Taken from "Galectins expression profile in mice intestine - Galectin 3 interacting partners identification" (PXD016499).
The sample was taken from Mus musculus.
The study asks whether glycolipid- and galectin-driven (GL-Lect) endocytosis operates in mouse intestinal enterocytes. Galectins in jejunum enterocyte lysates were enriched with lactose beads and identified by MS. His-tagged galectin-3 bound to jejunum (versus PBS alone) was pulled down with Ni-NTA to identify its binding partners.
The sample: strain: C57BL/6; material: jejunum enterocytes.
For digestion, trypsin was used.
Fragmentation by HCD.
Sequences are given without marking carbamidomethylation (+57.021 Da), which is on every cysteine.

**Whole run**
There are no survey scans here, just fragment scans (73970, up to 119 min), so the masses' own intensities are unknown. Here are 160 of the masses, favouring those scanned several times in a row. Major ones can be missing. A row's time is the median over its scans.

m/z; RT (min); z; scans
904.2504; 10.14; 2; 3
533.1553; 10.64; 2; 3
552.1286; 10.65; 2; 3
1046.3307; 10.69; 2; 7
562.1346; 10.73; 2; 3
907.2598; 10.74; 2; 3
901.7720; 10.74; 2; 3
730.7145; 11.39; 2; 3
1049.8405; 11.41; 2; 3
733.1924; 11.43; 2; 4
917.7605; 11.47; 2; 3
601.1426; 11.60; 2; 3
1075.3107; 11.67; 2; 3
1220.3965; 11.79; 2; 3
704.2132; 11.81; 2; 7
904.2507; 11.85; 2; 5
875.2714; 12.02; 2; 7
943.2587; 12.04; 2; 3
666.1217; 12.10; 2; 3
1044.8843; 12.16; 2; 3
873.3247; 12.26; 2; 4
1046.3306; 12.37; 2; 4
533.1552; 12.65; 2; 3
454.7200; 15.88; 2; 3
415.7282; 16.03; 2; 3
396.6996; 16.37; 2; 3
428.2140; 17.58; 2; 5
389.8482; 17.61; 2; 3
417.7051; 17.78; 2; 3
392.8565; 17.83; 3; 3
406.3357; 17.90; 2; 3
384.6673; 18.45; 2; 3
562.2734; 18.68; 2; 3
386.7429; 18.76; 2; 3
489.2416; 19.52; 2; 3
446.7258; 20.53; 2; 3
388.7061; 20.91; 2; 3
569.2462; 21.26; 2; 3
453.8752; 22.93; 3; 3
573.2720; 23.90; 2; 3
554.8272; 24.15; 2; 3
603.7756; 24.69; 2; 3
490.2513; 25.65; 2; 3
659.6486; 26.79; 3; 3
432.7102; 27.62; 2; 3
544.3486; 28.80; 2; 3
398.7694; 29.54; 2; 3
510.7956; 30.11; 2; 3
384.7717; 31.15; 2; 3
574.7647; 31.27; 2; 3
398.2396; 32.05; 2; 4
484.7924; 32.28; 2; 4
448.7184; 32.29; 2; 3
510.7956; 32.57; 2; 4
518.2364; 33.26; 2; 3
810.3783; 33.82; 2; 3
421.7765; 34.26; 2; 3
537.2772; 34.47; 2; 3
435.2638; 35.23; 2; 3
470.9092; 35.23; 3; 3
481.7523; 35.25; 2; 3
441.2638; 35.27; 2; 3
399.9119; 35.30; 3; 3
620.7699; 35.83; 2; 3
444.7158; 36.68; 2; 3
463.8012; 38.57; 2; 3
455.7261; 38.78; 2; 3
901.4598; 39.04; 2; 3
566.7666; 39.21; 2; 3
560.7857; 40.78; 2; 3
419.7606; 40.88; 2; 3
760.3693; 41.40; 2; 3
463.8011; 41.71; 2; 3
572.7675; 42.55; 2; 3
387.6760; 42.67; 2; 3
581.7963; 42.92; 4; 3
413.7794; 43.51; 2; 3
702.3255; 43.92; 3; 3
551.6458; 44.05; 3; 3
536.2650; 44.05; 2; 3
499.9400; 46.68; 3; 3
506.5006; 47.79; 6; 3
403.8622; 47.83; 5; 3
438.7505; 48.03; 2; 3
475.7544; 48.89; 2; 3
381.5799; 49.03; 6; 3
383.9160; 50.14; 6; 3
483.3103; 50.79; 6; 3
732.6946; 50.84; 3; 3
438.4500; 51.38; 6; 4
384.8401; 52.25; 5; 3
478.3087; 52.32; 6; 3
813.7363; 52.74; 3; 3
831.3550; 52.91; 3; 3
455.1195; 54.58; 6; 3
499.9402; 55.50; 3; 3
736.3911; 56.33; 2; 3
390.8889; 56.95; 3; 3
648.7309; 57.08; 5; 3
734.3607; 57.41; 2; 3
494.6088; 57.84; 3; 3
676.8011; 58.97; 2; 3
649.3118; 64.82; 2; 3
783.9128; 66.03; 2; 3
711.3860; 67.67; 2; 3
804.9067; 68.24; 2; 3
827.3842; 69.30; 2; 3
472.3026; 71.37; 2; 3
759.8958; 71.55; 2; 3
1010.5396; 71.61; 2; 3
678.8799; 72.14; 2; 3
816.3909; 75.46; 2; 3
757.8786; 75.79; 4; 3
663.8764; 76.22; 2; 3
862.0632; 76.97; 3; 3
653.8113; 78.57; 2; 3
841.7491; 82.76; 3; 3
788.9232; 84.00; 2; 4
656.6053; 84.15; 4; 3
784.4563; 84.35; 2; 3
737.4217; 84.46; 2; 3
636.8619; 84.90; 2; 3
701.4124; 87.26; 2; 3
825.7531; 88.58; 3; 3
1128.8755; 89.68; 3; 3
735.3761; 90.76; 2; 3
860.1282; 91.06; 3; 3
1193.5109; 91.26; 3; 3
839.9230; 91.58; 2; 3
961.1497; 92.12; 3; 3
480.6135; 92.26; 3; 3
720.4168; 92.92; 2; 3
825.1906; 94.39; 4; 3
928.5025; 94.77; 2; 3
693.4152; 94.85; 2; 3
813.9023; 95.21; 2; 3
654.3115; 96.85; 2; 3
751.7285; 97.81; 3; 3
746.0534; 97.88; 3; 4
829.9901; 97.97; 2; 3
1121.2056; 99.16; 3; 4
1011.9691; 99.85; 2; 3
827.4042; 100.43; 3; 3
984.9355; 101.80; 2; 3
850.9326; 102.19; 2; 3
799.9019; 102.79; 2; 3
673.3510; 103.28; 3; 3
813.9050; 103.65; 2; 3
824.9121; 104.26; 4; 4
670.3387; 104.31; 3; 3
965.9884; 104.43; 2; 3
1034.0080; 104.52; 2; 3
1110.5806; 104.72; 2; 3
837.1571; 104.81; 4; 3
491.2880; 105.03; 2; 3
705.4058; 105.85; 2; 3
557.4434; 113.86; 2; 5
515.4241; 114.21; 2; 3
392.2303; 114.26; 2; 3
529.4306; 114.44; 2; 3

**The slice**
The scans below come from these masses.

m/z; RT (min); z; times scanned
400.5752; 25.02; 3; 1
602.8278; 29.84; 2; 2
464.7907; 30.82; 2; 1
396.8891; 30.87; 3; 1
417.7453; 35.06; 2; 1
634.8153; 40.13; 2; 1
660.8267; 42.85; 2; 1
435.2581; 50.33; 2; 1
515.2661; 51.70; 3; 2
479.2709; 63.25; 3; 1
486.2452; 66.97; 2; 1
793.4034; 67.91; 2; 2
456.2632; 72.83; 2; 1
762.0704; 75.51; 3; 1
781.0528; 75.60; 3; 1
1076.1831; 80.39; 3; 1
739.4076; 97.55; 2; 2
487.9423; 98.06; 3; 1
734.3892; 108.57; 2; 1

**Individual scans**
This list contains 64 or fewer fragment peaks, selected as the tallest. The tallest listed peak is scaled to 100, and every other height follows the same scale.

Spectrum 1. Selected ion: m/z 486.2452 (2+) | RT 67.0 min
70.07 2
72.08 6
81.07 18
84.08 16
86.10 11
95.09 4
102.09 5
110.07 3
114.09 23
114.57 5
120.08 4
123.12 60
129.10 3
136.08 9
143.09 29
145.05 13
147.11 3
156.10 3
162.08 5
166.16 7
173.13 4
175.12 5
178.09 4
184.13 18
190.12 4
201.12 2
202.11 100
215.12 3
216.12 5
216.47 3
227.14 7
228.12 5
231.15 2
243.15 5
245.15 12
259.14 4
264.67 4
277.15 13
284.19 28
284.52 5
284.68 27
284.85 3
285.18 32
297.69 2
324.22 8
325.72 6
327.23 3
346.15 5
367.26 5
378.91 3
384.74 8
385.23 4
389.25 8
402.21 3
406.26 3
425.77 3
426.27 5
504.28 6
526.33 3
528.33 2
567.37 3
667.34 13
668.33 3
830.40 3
Best hit: no reliable match

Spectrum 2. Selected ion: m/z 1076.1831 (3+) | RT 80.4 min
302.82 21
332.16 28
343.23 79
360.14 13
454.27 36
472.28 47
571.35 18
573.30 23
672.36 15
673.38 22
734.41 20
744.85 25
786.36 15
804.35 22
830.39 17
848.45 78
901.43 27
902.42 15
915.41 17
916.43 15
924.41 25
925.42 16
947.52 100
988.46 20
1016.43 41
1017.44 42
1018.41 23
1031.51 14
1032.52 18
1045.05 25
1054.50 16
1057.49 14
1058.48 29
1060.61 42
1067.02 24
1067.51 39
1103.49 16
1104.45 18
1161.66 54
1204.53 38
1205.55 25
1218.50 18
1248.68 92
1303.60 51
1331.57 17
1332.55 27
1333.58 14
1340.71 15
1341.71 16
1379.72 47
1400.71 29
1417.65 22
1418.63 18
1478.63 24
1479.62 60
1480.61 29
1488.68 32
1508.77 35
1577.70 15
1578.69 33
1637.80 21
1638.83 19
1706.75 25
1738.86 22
Best hit: KPTTDEGTASSEVNATEEMSTLVNYVEPVK - 0.99
Assignments: {"y3": 343.23, "internal-TEE": 360.14, "y4-H2O": 454.27, "y4": 472.28, "y5": 571.35, "y6": 734.41, "b15++": 744.85, "b16-H2O++": 786.36, "b8": 830.39, "y7": 848.45, "b9": 901.43, "b18-H2O++": 915.41, "b18++": 924.41, "y8": 947.52, "b10": 988.46, "b11-H2O": 1057.49, "y9": 1060.61, "y19-H2O++": 1067.51, "y10": 1161.66, "b12": 1204.53, "y11": 1248.68, "b13": 1303.60, "y12": 1379.72, "b14": 1417.65, "b15": 1488.68, "y13": 1508.77, "y14": 1637.80, "y15": 1738.86}

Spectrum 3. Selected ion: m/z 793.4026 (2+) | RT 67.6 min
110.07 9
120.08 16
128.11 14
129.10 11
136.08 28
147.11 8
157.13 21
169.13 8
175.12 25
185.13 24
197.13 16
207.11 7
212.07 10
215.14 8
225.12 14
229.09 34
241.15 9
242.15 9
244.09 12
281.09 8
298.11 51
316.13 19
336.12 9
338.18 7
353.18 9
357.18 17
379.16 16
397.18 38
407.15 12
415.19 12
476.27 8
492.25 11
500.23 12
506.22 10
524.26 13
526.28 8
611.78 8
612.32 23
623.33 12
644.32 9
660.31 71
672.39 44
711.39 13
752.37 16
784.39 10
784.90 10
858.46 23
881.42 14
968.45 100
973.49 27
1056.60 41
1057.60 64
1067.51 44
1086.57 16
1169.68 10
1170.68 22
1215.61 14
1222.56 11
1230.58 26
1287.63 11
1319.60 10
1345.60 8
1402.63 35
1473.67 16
Best hit: (+42.01)-LSQELDFVSHNVR - 0.80
Assignments: {"H immonium": 110.07, "F immonium": 120.08, "a1": 128.11, "y1": 175.12, "a2": 215.14, "b2-H2O": 225.12, "b3-H2O": 353.18, "y5": 612.32, "y6": 711.39, "y7": 858.46, "y8": 973.49, "y9": 1086.57, "y10": 1215.61}

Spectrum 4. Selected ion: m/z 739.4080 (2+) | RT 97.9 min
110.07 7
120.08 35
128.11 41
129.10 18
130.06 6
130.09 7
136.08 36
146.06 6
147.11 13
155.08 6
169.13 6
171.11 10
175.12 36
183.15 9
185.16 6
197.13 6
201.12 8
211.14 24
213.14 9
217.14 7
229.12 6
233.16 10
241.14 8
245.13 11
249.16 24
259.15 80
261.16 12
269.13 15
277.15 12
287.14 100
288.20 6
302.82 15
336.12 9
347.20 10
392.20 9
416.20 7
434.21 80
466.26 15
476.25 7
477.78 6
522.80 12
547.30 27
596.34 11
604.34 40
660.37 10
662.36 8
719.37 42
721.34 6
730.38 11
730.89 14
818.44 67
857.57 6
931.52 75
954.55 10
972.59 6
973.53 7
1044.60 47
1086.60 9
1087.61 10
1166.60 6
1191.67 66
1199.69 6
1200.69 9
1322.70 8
Best hit: (+42.01)-IMFLLVDKETAR - 0.65
Assignments: {"F immonium": 120.08, "a1": 128.11, "y1": 175.12, "internal-FL-CO": 233.16, "a2": 259.15, "internal-FL": 261.16, "b2-H2O": 269.13, "b2": 287.14, "y3": 347.20, "b3-H2O": 416.20, "b3": 434.21, "y8++": 466.26, "y4": 476.25, "y9++": 522.80, "b4": 547.30, "y10++": 596.34, "y5": 604.34, "b5": 660.37, "y6": 719.37, "prec-NH3++": 730.89, "y7": 818.44, "y8": 931.52, "y9": 1044.60, "y10": 1191.67, "y11": 1322.70}

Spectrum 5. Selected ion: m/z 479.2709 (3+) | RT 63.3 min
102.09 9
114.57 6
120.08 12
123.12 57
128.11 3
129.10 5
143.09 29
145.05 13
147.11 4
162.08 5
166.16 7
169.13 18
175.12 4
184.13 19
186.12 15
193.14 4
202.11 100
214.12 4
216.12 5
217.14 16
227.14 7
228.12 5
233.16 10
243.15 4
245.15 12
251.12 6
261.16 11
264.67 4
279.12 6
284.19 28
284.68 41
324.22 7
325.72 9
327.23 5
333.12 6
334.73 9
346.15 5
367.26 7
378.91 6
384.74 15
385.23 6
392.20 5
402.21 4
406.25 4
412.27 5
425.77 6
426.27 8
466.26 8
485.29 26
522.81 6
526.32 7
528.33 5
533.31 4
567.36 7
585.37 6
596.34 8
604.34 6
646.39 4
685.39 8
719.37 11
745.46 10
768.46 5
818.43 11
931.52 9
Best hit: IMFLLVDKETAR - 0.90
Assignments: {"F immonium": 120.08, "y1": 175.12, "a2": 217.14, "b3": 392.20, "y8++": 466.26, "y9++": 522.81, "y10++": 596.34, "y5": 604.34, "y6": 719.37, "y7": 818.43, "y8": 931.52}
Probably mixed in: NVVIWSIK (2+, m/z 479.79): y1 147.11, b2 214.12, b4 426.27, y4 533.31, y5 646.39, y6 745.46

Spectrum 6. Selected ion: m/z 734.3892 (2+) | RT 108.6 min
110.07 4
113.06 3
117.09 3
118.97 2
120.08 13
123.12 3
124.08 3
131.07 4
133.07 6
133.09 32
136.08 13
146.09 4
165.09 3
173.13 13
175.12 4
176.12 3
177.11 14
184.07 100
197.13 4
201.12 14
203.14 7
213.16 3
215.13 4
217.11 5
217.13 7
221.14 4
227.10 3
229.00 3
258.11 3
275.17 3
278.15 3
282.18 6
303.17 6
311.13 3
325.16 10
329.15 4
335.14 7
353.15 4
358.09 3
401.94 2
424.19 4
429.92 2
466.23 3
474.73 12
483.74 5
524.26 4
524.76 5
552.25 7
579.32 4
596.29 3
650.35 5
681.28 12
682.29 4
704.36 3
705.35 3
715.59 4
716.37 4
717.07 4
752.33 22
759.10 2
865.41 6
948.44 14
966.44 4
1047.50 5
Best hit: (+42.01)-YFAQEALTVLSLA - 0.90
Assignments: {"F immonium": 120.08, "Y immonium": 136.08, "y2": 203.14, "a2": 325.16, "internal-AQE": 329.15, "b2-H2O": 335.14, "b2": 353.15, "b3": 424.19, "b4": 552.25, "b5": 681.28, "b6": 752.33, "b7": 865.41, "b8-H2O": 948.44, "b8": 966.44, "b9-H2O": 1047.50}

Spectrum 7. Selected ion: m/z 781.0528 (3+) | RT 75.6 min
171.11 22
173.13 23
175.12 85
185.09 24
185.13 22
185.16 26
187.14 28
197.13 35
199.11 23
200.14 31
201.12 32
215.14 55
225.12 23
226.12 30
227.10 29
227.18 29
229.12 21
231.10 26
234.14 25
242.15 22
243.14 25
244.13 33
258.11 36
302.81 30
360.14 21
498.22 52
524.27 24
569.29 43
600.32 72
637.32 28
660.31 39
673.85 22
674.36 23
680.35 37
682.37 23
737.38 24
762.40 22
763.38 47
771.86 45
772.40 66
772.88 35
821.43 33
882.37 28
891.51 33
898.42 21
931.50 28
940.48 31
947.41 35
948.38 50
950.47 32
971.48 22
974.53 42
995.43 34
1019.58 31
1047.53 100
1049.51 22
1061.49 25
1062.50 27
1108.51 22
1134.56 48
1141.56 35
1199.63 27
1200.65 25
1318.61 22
Best hit: FVH(+15.99)SENQHLVSPEALDFLDK - 0.30 / FVHSENQH(+15.99)LVSPEALDFLDK - 0.05
Same sequence; the site is what is uncertain.
Assignments, taking the likeliest candidate: {"y2-H2O": 244.13, "b8++": 498.22, "y9++": 524.27, "y5": 637.32, "y12++": 673.85, "y7": 821.43, "y8": 950.47, "y17++": 971.48, "b8": 995.43, "y9": 1047.53, "b9": 1108.51, "y10": 1134.56}

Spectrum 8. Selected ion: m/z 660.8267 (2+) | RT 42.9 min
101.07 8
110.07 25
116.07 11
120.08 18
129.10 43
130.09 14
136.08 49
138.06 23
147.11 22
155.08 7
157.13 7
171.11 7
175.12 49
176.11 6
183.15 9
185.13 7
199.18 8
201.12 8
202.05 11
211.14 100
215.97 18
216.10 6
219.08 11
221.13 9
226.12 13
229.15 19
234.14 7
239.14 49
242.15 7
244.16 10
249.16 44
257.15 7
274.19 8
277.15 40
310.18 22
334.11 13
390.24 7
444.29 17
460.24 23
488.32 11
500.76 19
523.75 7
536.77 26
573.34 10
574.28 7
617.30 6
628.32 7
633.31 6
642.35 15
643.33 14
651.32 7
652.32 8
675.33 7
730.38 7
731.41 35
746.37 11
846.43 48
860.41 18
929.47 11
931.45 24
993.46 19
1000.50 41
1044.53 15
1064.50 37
Best hit: no confident match

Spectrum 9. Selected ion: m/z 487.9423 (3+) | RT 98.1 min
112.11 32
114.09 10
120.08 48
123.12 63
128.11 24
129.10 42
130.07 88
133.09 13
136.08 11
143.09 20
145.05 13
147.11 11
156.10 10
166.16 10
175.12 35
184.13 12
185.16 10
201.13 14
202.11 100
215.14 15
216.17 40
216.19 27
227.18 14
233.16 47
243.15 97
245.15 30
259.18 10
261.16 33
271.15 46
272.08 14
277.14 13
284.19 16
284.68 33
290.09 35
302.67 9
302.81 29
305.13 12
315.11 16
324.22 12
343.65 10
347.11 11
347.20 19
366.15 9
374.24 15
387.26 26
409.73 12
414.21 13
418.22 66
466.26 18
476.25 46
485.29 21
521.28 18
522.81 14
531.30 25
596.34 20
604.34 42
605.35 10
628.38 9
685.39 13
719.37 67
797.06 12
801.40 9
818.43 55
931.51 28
Against scan 5, the neutral mass is about 26.01 Da heavier. Shared peaks include that scan's y1, y5, y6, y7, y8, y8++, y9++ and y10++. Shifted by that mass: scan 5's b3 to 418.22.
Best hit: (+26.02)-IMFLLVDKETAR - 0.80
Assignments: {"a1": 112.11, "F immonium": 120.08, "y1": 175.12, "internal-LL": 227.18, "internal-FL-CO": 233.16, "a2": 243.15, "internal-FL": 261.16, "b2": 271.15, "y5++": 302.67, "y3": 347.20, "internal-FLL": 374.24, "y7++": 409.73, "b3": 418.22, "y8++": 466.26, "y4": 476.25, "y9++": 522.81, "b4": 531.30, "y10++": 596.34, "y5": 604.34, "y6": 719.37, "y7-NH3": 801.40, "y7": 818.43, "y8": 931.51}

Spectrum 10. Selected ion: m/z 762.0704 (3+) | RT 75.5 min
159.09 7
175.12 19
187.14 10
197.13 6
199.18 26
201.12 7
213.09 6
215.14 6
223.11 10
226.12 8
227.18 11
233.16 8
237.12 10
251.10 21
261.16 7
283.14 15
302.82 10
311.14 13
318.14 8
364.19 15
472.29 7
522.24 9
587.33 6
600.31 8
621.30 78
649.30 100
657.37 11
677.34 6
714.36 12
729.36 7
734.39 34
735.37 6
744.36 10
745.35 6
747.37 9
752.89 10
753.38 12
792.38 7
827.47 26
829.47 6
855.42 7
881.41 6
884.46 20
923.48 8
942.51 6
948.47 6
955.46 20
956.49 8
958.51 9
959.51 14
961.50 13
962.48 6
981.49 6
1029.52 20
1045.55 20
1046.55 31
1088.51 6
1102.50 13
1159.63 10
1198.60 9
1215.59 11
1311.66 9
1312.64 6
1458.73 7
Best hit: ILPDGTTKFINEAGLNYYVR - 0.90
Assignments: {"y1": 175.12, "a2": 199.18, "b2": 227.18, "y5": 714.36, "y7": 884.46, "y16++": 923.48, "y18++": 1029.52, "b19-H2O++": 1046.55, "y11": 1311.66, "y12": 1458.73}

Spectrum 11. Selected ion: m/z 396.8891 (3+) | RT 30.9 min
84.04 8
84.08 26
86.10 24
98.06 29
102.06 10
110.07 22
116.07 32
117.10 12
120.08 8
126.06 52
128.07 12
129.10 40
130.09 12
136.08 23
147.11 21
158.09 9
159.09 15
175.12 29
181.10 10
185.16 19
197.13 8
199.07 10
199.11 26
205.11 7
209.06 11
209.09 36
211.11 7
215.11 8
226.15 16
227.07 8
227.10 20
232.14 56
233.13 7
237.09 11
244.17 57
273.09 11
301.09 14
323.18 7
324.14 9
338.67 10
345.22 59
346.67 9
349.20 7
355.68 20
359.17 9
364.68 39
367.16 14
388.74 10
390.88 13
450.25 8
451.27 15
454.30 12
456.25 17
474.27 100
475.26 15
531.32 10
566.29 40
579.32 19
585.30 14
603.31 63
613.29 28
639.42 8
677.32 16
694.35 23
Best hit: (+26.02)-EAWHGKPLPK - 0.60
Assignments: {"E-H2O immonium": 84.04, "K-NH3 immonium": 84.08, "L/I immonium": 86.10, "E immonium": 102.06, "H immonium": 110.07, "a1": 128.07, "y1-H2O": 129.10, "y1-NH3": 130.09, "y1": 147.11, "W immonium": 159.09, "a2": 199.11, "b2-H2O": 209.09, "y2-H2O": 226.15, "b2": 227.10, "y2": 244.17, "internal-HGK": 323.18, "b6-H2O++": 359.17, "y7++": 388.74, "prec-H2O+++": 390.88, "y4": 454.30, "y6": 639.42}

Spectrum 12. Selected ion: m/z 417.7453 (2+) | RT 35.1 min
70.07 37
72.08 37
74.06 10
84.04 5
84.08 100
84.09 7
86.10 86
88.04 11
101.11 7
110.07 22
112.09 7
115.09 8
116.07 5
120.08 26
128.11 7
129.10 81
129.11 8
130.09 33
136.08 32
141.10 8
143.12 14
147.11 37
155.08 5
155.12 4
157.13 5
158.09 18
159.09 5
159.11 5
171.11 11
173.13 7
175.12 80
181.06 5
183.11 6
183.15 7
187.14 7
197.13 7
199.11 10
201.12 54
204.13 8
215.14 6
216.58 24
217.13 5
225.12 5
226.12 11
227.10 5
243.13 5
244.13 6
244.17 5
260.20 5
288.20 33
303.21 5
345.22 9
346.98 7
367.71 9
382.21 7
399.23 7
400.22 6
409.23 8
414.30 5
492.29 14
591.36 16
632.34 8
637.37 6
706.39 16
Best hit: KDVFGLR - 0.99
Assignments: {"V immonium": 72.08, "K-NH3 immonium": 84.08, "L/I immonium": 86.10, "D immonium": 88.04, "a1": 101.11, "R-NH3 immonium": 112.09, "F immonium": 120.08, "R immonium": 129.11, "y1-NH3": 158.09, "y1": 175.12, "b2-H2O": 226.12, "b2-NH3": 227.10, "b2": 244.13, "y2": 288.20, "y3": 345.22, "prec-NH3++": 409.23, "y4": 492.29, "y5": 591.36, "y6": 706.39}

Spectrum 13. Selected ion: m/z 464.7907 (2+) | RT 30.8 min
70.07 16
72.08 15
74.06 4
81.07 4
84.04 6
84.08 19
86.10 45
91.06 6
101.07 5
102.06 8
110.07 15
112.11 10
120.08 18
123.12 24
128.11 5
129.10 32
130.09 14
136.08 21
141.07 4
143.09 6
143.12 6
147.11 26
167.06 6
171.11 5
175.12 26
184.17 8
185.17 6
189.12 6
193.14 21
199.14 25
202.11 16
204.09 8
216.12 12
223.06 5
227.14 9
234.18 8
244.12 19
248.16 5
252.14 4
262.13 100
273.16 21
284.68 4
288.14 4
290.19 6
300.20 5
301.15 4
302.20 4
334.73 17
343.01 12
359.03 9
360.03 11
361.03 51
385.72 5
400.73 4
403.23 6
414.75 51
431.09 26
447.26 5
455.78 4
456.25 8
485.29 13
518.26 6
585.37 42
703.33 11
Best hit: no confident match

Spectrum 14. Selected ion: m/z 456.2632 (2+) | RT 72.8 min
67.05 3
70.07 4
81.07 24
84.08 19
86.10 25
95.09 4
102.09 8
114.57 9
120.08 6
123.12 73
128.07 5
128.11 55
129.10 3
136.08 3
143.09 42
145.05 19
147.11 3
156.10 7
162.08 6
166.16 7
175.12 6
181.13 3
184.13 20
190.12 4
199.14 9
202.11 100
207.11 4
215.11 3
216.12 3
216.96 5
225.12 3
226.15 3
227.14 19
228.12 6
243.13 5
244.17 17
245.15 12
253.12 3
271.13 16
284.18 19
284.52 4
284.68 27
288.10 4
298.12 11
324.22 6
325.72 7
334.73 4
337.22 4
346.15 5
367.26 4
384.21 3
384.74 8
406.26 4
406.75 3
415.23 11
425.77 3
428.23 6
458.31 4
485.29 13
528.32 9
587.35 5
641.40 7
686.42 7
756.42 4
Best hit: (+42.01)-LDLLGNPK - 0.85
Assignments: {"P immonium": 70.07, "K-NH3 immonium": 84.08, "L/I immonium": 86.10, "a1": 128.11, "y1-H2O": 129.10, "y1": 147.11, "b1": 156.10, "y2-H2O": 226.15, "y2-NH3": 227.14, "a2": 243.13, "y2": 244.17, "b2-H2O": 253.12, "b2": 271.13, "b3": 384.21, "y4": 415.23, "y5": 528.32, "y6": 641.40, "y7": 756.42}

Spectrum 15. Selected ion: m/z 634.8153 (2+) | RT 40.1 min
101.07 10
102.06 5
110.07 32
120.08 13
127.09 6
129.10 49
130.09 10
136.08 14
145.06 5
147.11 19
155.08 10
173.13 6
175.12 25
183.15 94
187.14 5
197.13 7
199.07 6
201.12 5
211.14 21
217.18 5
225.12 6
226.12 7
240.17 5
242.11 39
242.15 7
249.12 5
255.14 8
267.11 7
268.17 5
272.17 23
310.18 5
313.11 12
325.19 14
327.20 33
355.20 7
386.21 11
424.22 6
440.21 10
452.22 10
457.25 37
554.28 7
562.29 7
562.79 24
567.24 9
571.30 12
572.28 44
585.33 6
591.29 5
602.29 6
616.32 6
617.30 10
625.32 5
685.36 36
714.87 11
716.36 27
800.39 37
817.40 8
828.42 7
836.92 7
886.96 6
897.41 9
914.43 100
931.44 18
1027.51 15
Best hit: SGPINDIDANPR - 0.99
Assignments: {"internal-GP-CO": 127.09, "b2": 145.06, "internal-GP": 155.08, "y1": 175.12, "internal-PI-CO": 183.15, "internal-PI": 211.14, "b3": 242.11, "y2-NH3": 255.14, "internal-GPI": 268.17, "y2": 272.17, "internal-PIN": 325.19, "a4": 327.20, "b4": 355.20, "y3": 386.21, "internal-PIND": 440.21, "b5-NH3": 452.22, "y4": 457.25, "y10++": 562.79, "b6-NH3": 567.24, "y5": 572.28, "y11++": 591.29, "y6": 685.36, "y7": 800.39, "y8-NH3": 897.41, "y8": 914.43, "y9": 1027.51}

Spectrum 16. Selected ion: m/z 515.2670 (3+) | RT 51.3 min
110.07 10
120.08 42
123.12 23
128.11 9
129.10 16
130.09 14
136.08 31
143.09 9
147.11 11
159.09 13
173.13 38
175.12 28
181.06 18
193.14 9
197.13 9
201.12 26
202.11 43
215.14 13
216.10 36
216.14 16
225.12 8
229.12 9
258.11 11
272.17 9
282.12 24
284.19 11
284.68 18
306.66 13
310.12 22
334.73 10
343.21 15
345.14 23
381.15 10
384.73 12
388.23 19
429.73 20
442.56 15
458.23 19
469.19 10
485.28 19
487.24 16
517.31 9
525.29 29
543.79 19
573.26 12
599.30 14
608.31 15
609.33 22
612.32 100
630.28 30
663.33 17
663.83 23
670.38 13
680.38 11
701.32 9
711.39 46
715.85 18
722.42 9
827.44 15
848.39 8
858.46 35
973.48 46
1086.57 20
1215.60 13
Best hit: LSQELDFVSHNVR - 0.99
Assignments: {"H immonium": 110.07, "F immonium": 120.08, "a2": 173.13, "y1": 175.12, "b2": 201.12, "internal-SQ": 216.10, "internal-LD": 229.12, "internal-QE": 258.11, "y5++": 306.66, "internal-SQE": 345.14, "y3": 388.23, "y7++": 429.73, "y8++": 487.24, "y4": 525.29, "y9++": 543.79, "y10-H2O++": 599.30, "y10++": 608.31, "y5": 612.32, "y11-H2O++": 663.33, "y11-NH3++": 663.83, "y6": 711.39, "y12++": 715.85, "y7": 858.46, "y8": 973.48, "y9": 1086.57, "y10": 1215.60}

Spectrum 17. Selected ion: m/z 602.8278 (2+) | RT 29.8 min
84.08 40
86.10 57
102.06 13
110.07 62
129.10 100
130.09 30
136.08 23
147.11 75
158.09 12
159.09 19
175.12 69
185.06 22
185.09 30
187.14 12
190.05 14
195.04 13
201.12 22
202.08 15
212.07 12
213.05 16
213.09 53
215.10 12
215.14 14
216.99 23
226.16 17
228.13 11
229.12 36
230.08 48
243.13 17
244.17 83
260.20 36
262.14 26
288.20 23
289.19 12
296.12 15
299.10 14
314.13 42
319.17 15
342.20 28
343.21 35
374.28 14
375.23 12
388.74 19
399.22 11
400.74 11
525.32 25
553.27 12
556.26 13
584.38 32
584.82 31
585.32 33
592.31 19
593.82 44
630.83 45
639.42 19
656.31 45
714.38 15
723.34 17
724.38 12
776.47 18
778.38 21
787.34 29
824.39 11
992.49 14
Best hit: no confident match

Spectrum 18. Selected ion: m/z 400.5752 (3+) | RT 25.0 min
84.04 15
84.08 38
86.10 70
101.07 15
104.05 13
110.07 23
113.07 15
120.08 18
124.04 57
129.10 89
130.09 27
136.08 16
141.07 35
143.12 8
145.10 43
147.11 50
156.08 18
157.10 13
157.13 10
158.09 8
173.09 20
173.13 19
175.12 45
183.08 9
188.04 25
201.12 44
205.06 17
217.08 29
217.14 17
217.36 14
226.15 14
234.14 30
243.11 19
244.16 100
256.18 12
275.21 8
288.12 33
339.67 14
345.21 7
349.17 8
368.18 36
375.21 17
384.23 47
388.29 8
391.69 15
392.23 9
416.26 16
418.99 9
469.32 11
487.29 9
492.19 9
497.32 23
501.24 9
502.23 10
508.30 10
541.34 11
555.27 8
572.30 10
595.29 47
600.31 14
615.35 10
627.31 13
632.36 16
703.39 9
Best hit: RVQLAEDLKK - 0.99
Assignments: {"E-H2O immonium": 84.04, "K-NH3 immonium": 84.08, "L/I immonium": 86.10, "Q immonium": 101.07, "b2-NH3++": 120.08, "y1-H2O": 129.10, "y1-NH3": 130.09, "y1": 147.11, "b2": 256.18, "y2": 275.21, "b3": 384.23, "y3": 388.29, "a4": 469.32, "b4": 497.32, "y5": 632.36, "y6": 703.39}

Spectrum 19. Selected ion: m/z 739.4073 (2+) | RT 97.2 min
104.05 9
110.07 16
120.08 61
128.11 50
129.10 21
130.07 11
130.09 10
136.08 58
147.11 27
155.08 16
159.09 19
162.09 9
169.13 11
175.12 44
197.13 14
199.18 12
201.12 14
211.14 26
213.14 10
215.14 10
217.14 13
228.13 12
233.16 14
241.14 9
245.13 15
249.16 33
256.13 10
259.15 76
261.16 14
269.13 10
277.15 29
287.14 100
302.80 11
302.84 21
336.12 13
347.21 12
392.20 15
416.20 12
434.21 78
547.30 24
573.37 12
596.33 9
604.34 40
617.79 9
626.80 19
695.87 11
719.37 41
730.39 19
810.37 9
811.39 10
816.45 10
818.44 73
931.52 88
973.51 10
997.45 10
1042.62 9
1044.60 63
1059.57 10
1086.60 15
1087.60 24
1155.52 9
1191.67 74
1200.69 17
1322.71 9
Against scan 5, this peptide measures about 42.01 Da heavier. Shared peaks include scan 5's y1, y5, y6, y7, y8 and y10++. Shifted by that mass: that scan's b3 to 434.21.
Best hit: (+42.01)-IMFLLVDKETAR - 0.60
Assignments: {"M immonium": 104.05, "F immonium": 120.08, "a1": 128.11, "y1": 175.12, "internal-FL-CO": 233.16, "a2": 259.15, "internal-FL": 261.16, "b2-H2O": 269.13, "b2": 287.14, "y3": 347.21, "internal-MFL": 392.20, "b3-H2O": 416.20, "b3": 434.21, "b4": 547.30, "y10++": 596.33, "y5": 604.34, "y6": 719.37, "y7": 818.44, "y8": 931.52, "y9": 1044.60, "y10": 1191.67, "y11": 1322.71}

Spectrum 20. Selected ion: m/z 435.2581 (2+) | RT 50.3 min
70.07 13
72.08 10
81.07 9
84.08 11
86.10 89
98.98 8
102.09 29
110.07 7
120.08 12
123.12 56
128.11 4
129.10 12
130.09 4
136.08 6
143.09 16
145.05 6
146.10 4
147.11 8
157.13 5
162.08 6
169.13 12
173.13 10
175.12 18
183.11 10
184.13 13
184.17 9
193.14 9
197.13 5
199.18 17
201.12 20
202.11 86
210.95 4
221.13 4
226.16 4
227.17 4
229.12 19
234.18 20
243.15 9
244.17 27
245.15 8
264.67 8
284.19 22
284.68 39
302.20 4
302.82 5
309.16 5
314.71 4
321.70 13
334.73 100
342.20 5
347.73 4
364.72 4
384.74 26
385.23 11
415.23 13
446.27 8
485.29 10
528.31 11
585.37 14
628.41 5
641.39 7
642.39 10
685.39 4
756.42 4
Relative to scan 14, the neutral mass is about 42.01 Da lighter. Shared peaks include that scan's y1, y2, y4, y5, y6 and y7. Shifted by that mass: scan 14's b2 to 229.12, b3 to 342.20.
Best hit: LDLLGNPK - 0.99
Assignments: {"P immonium": 70.07, "K-NH3 immonium": 84.08, "L/I immonium": 86.10, "y1-H2O": 129.10, "y1-NH3": 130.09, "y1": 147.11, "a2": 201.12, "y2-H2O": 226.16, "b2": 229.12, "y2": 244.17, "b3": 342.20, "y4": 415.23, "y5": 528.31, "y6": 641.39, "y7": 756.42}

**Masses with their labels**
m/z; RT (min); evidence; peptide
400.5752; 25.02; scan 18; RVQLAEDLKK
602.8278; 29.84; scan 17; unknown
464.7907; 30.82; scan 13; unknown
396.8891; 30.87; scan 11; (+26.02)-EAWHGKPLPK (uncertain)
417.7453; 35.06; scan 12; KDVFGLR
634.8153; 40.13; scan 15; SGPINDIDANPR
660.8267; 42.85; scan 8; unknown
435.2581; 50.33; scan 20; LDLLGNPK
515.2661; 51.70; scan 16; LSQELDFVSHNVR
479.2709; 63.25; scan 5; IMFLLVDKETAR
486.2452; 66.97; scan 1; unknown
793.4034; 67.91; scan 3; (+42.01)-LSQELDFVSHNVR (uncertain)
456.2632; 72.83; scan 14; (+42.01)-LDLLGNPK
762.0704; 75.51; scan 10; ILPDGTTKFINEAGLNYYVR
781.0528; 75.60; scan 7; FVH(+15.99)SENQHLVSPEALDFLDK (only a guess)
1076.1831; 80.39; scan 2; KPTTDEGTASSEVNATEEMSTLVNYVEPVK
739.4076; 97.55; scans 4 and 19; (+42.01)-IMFLLVDKETAR (uncertain)
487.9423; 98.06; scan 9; (+26.02)-IMFLLVDKETAR (uncertain)
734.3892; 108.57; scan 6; (+42.01)-YFAQEALTVLSLA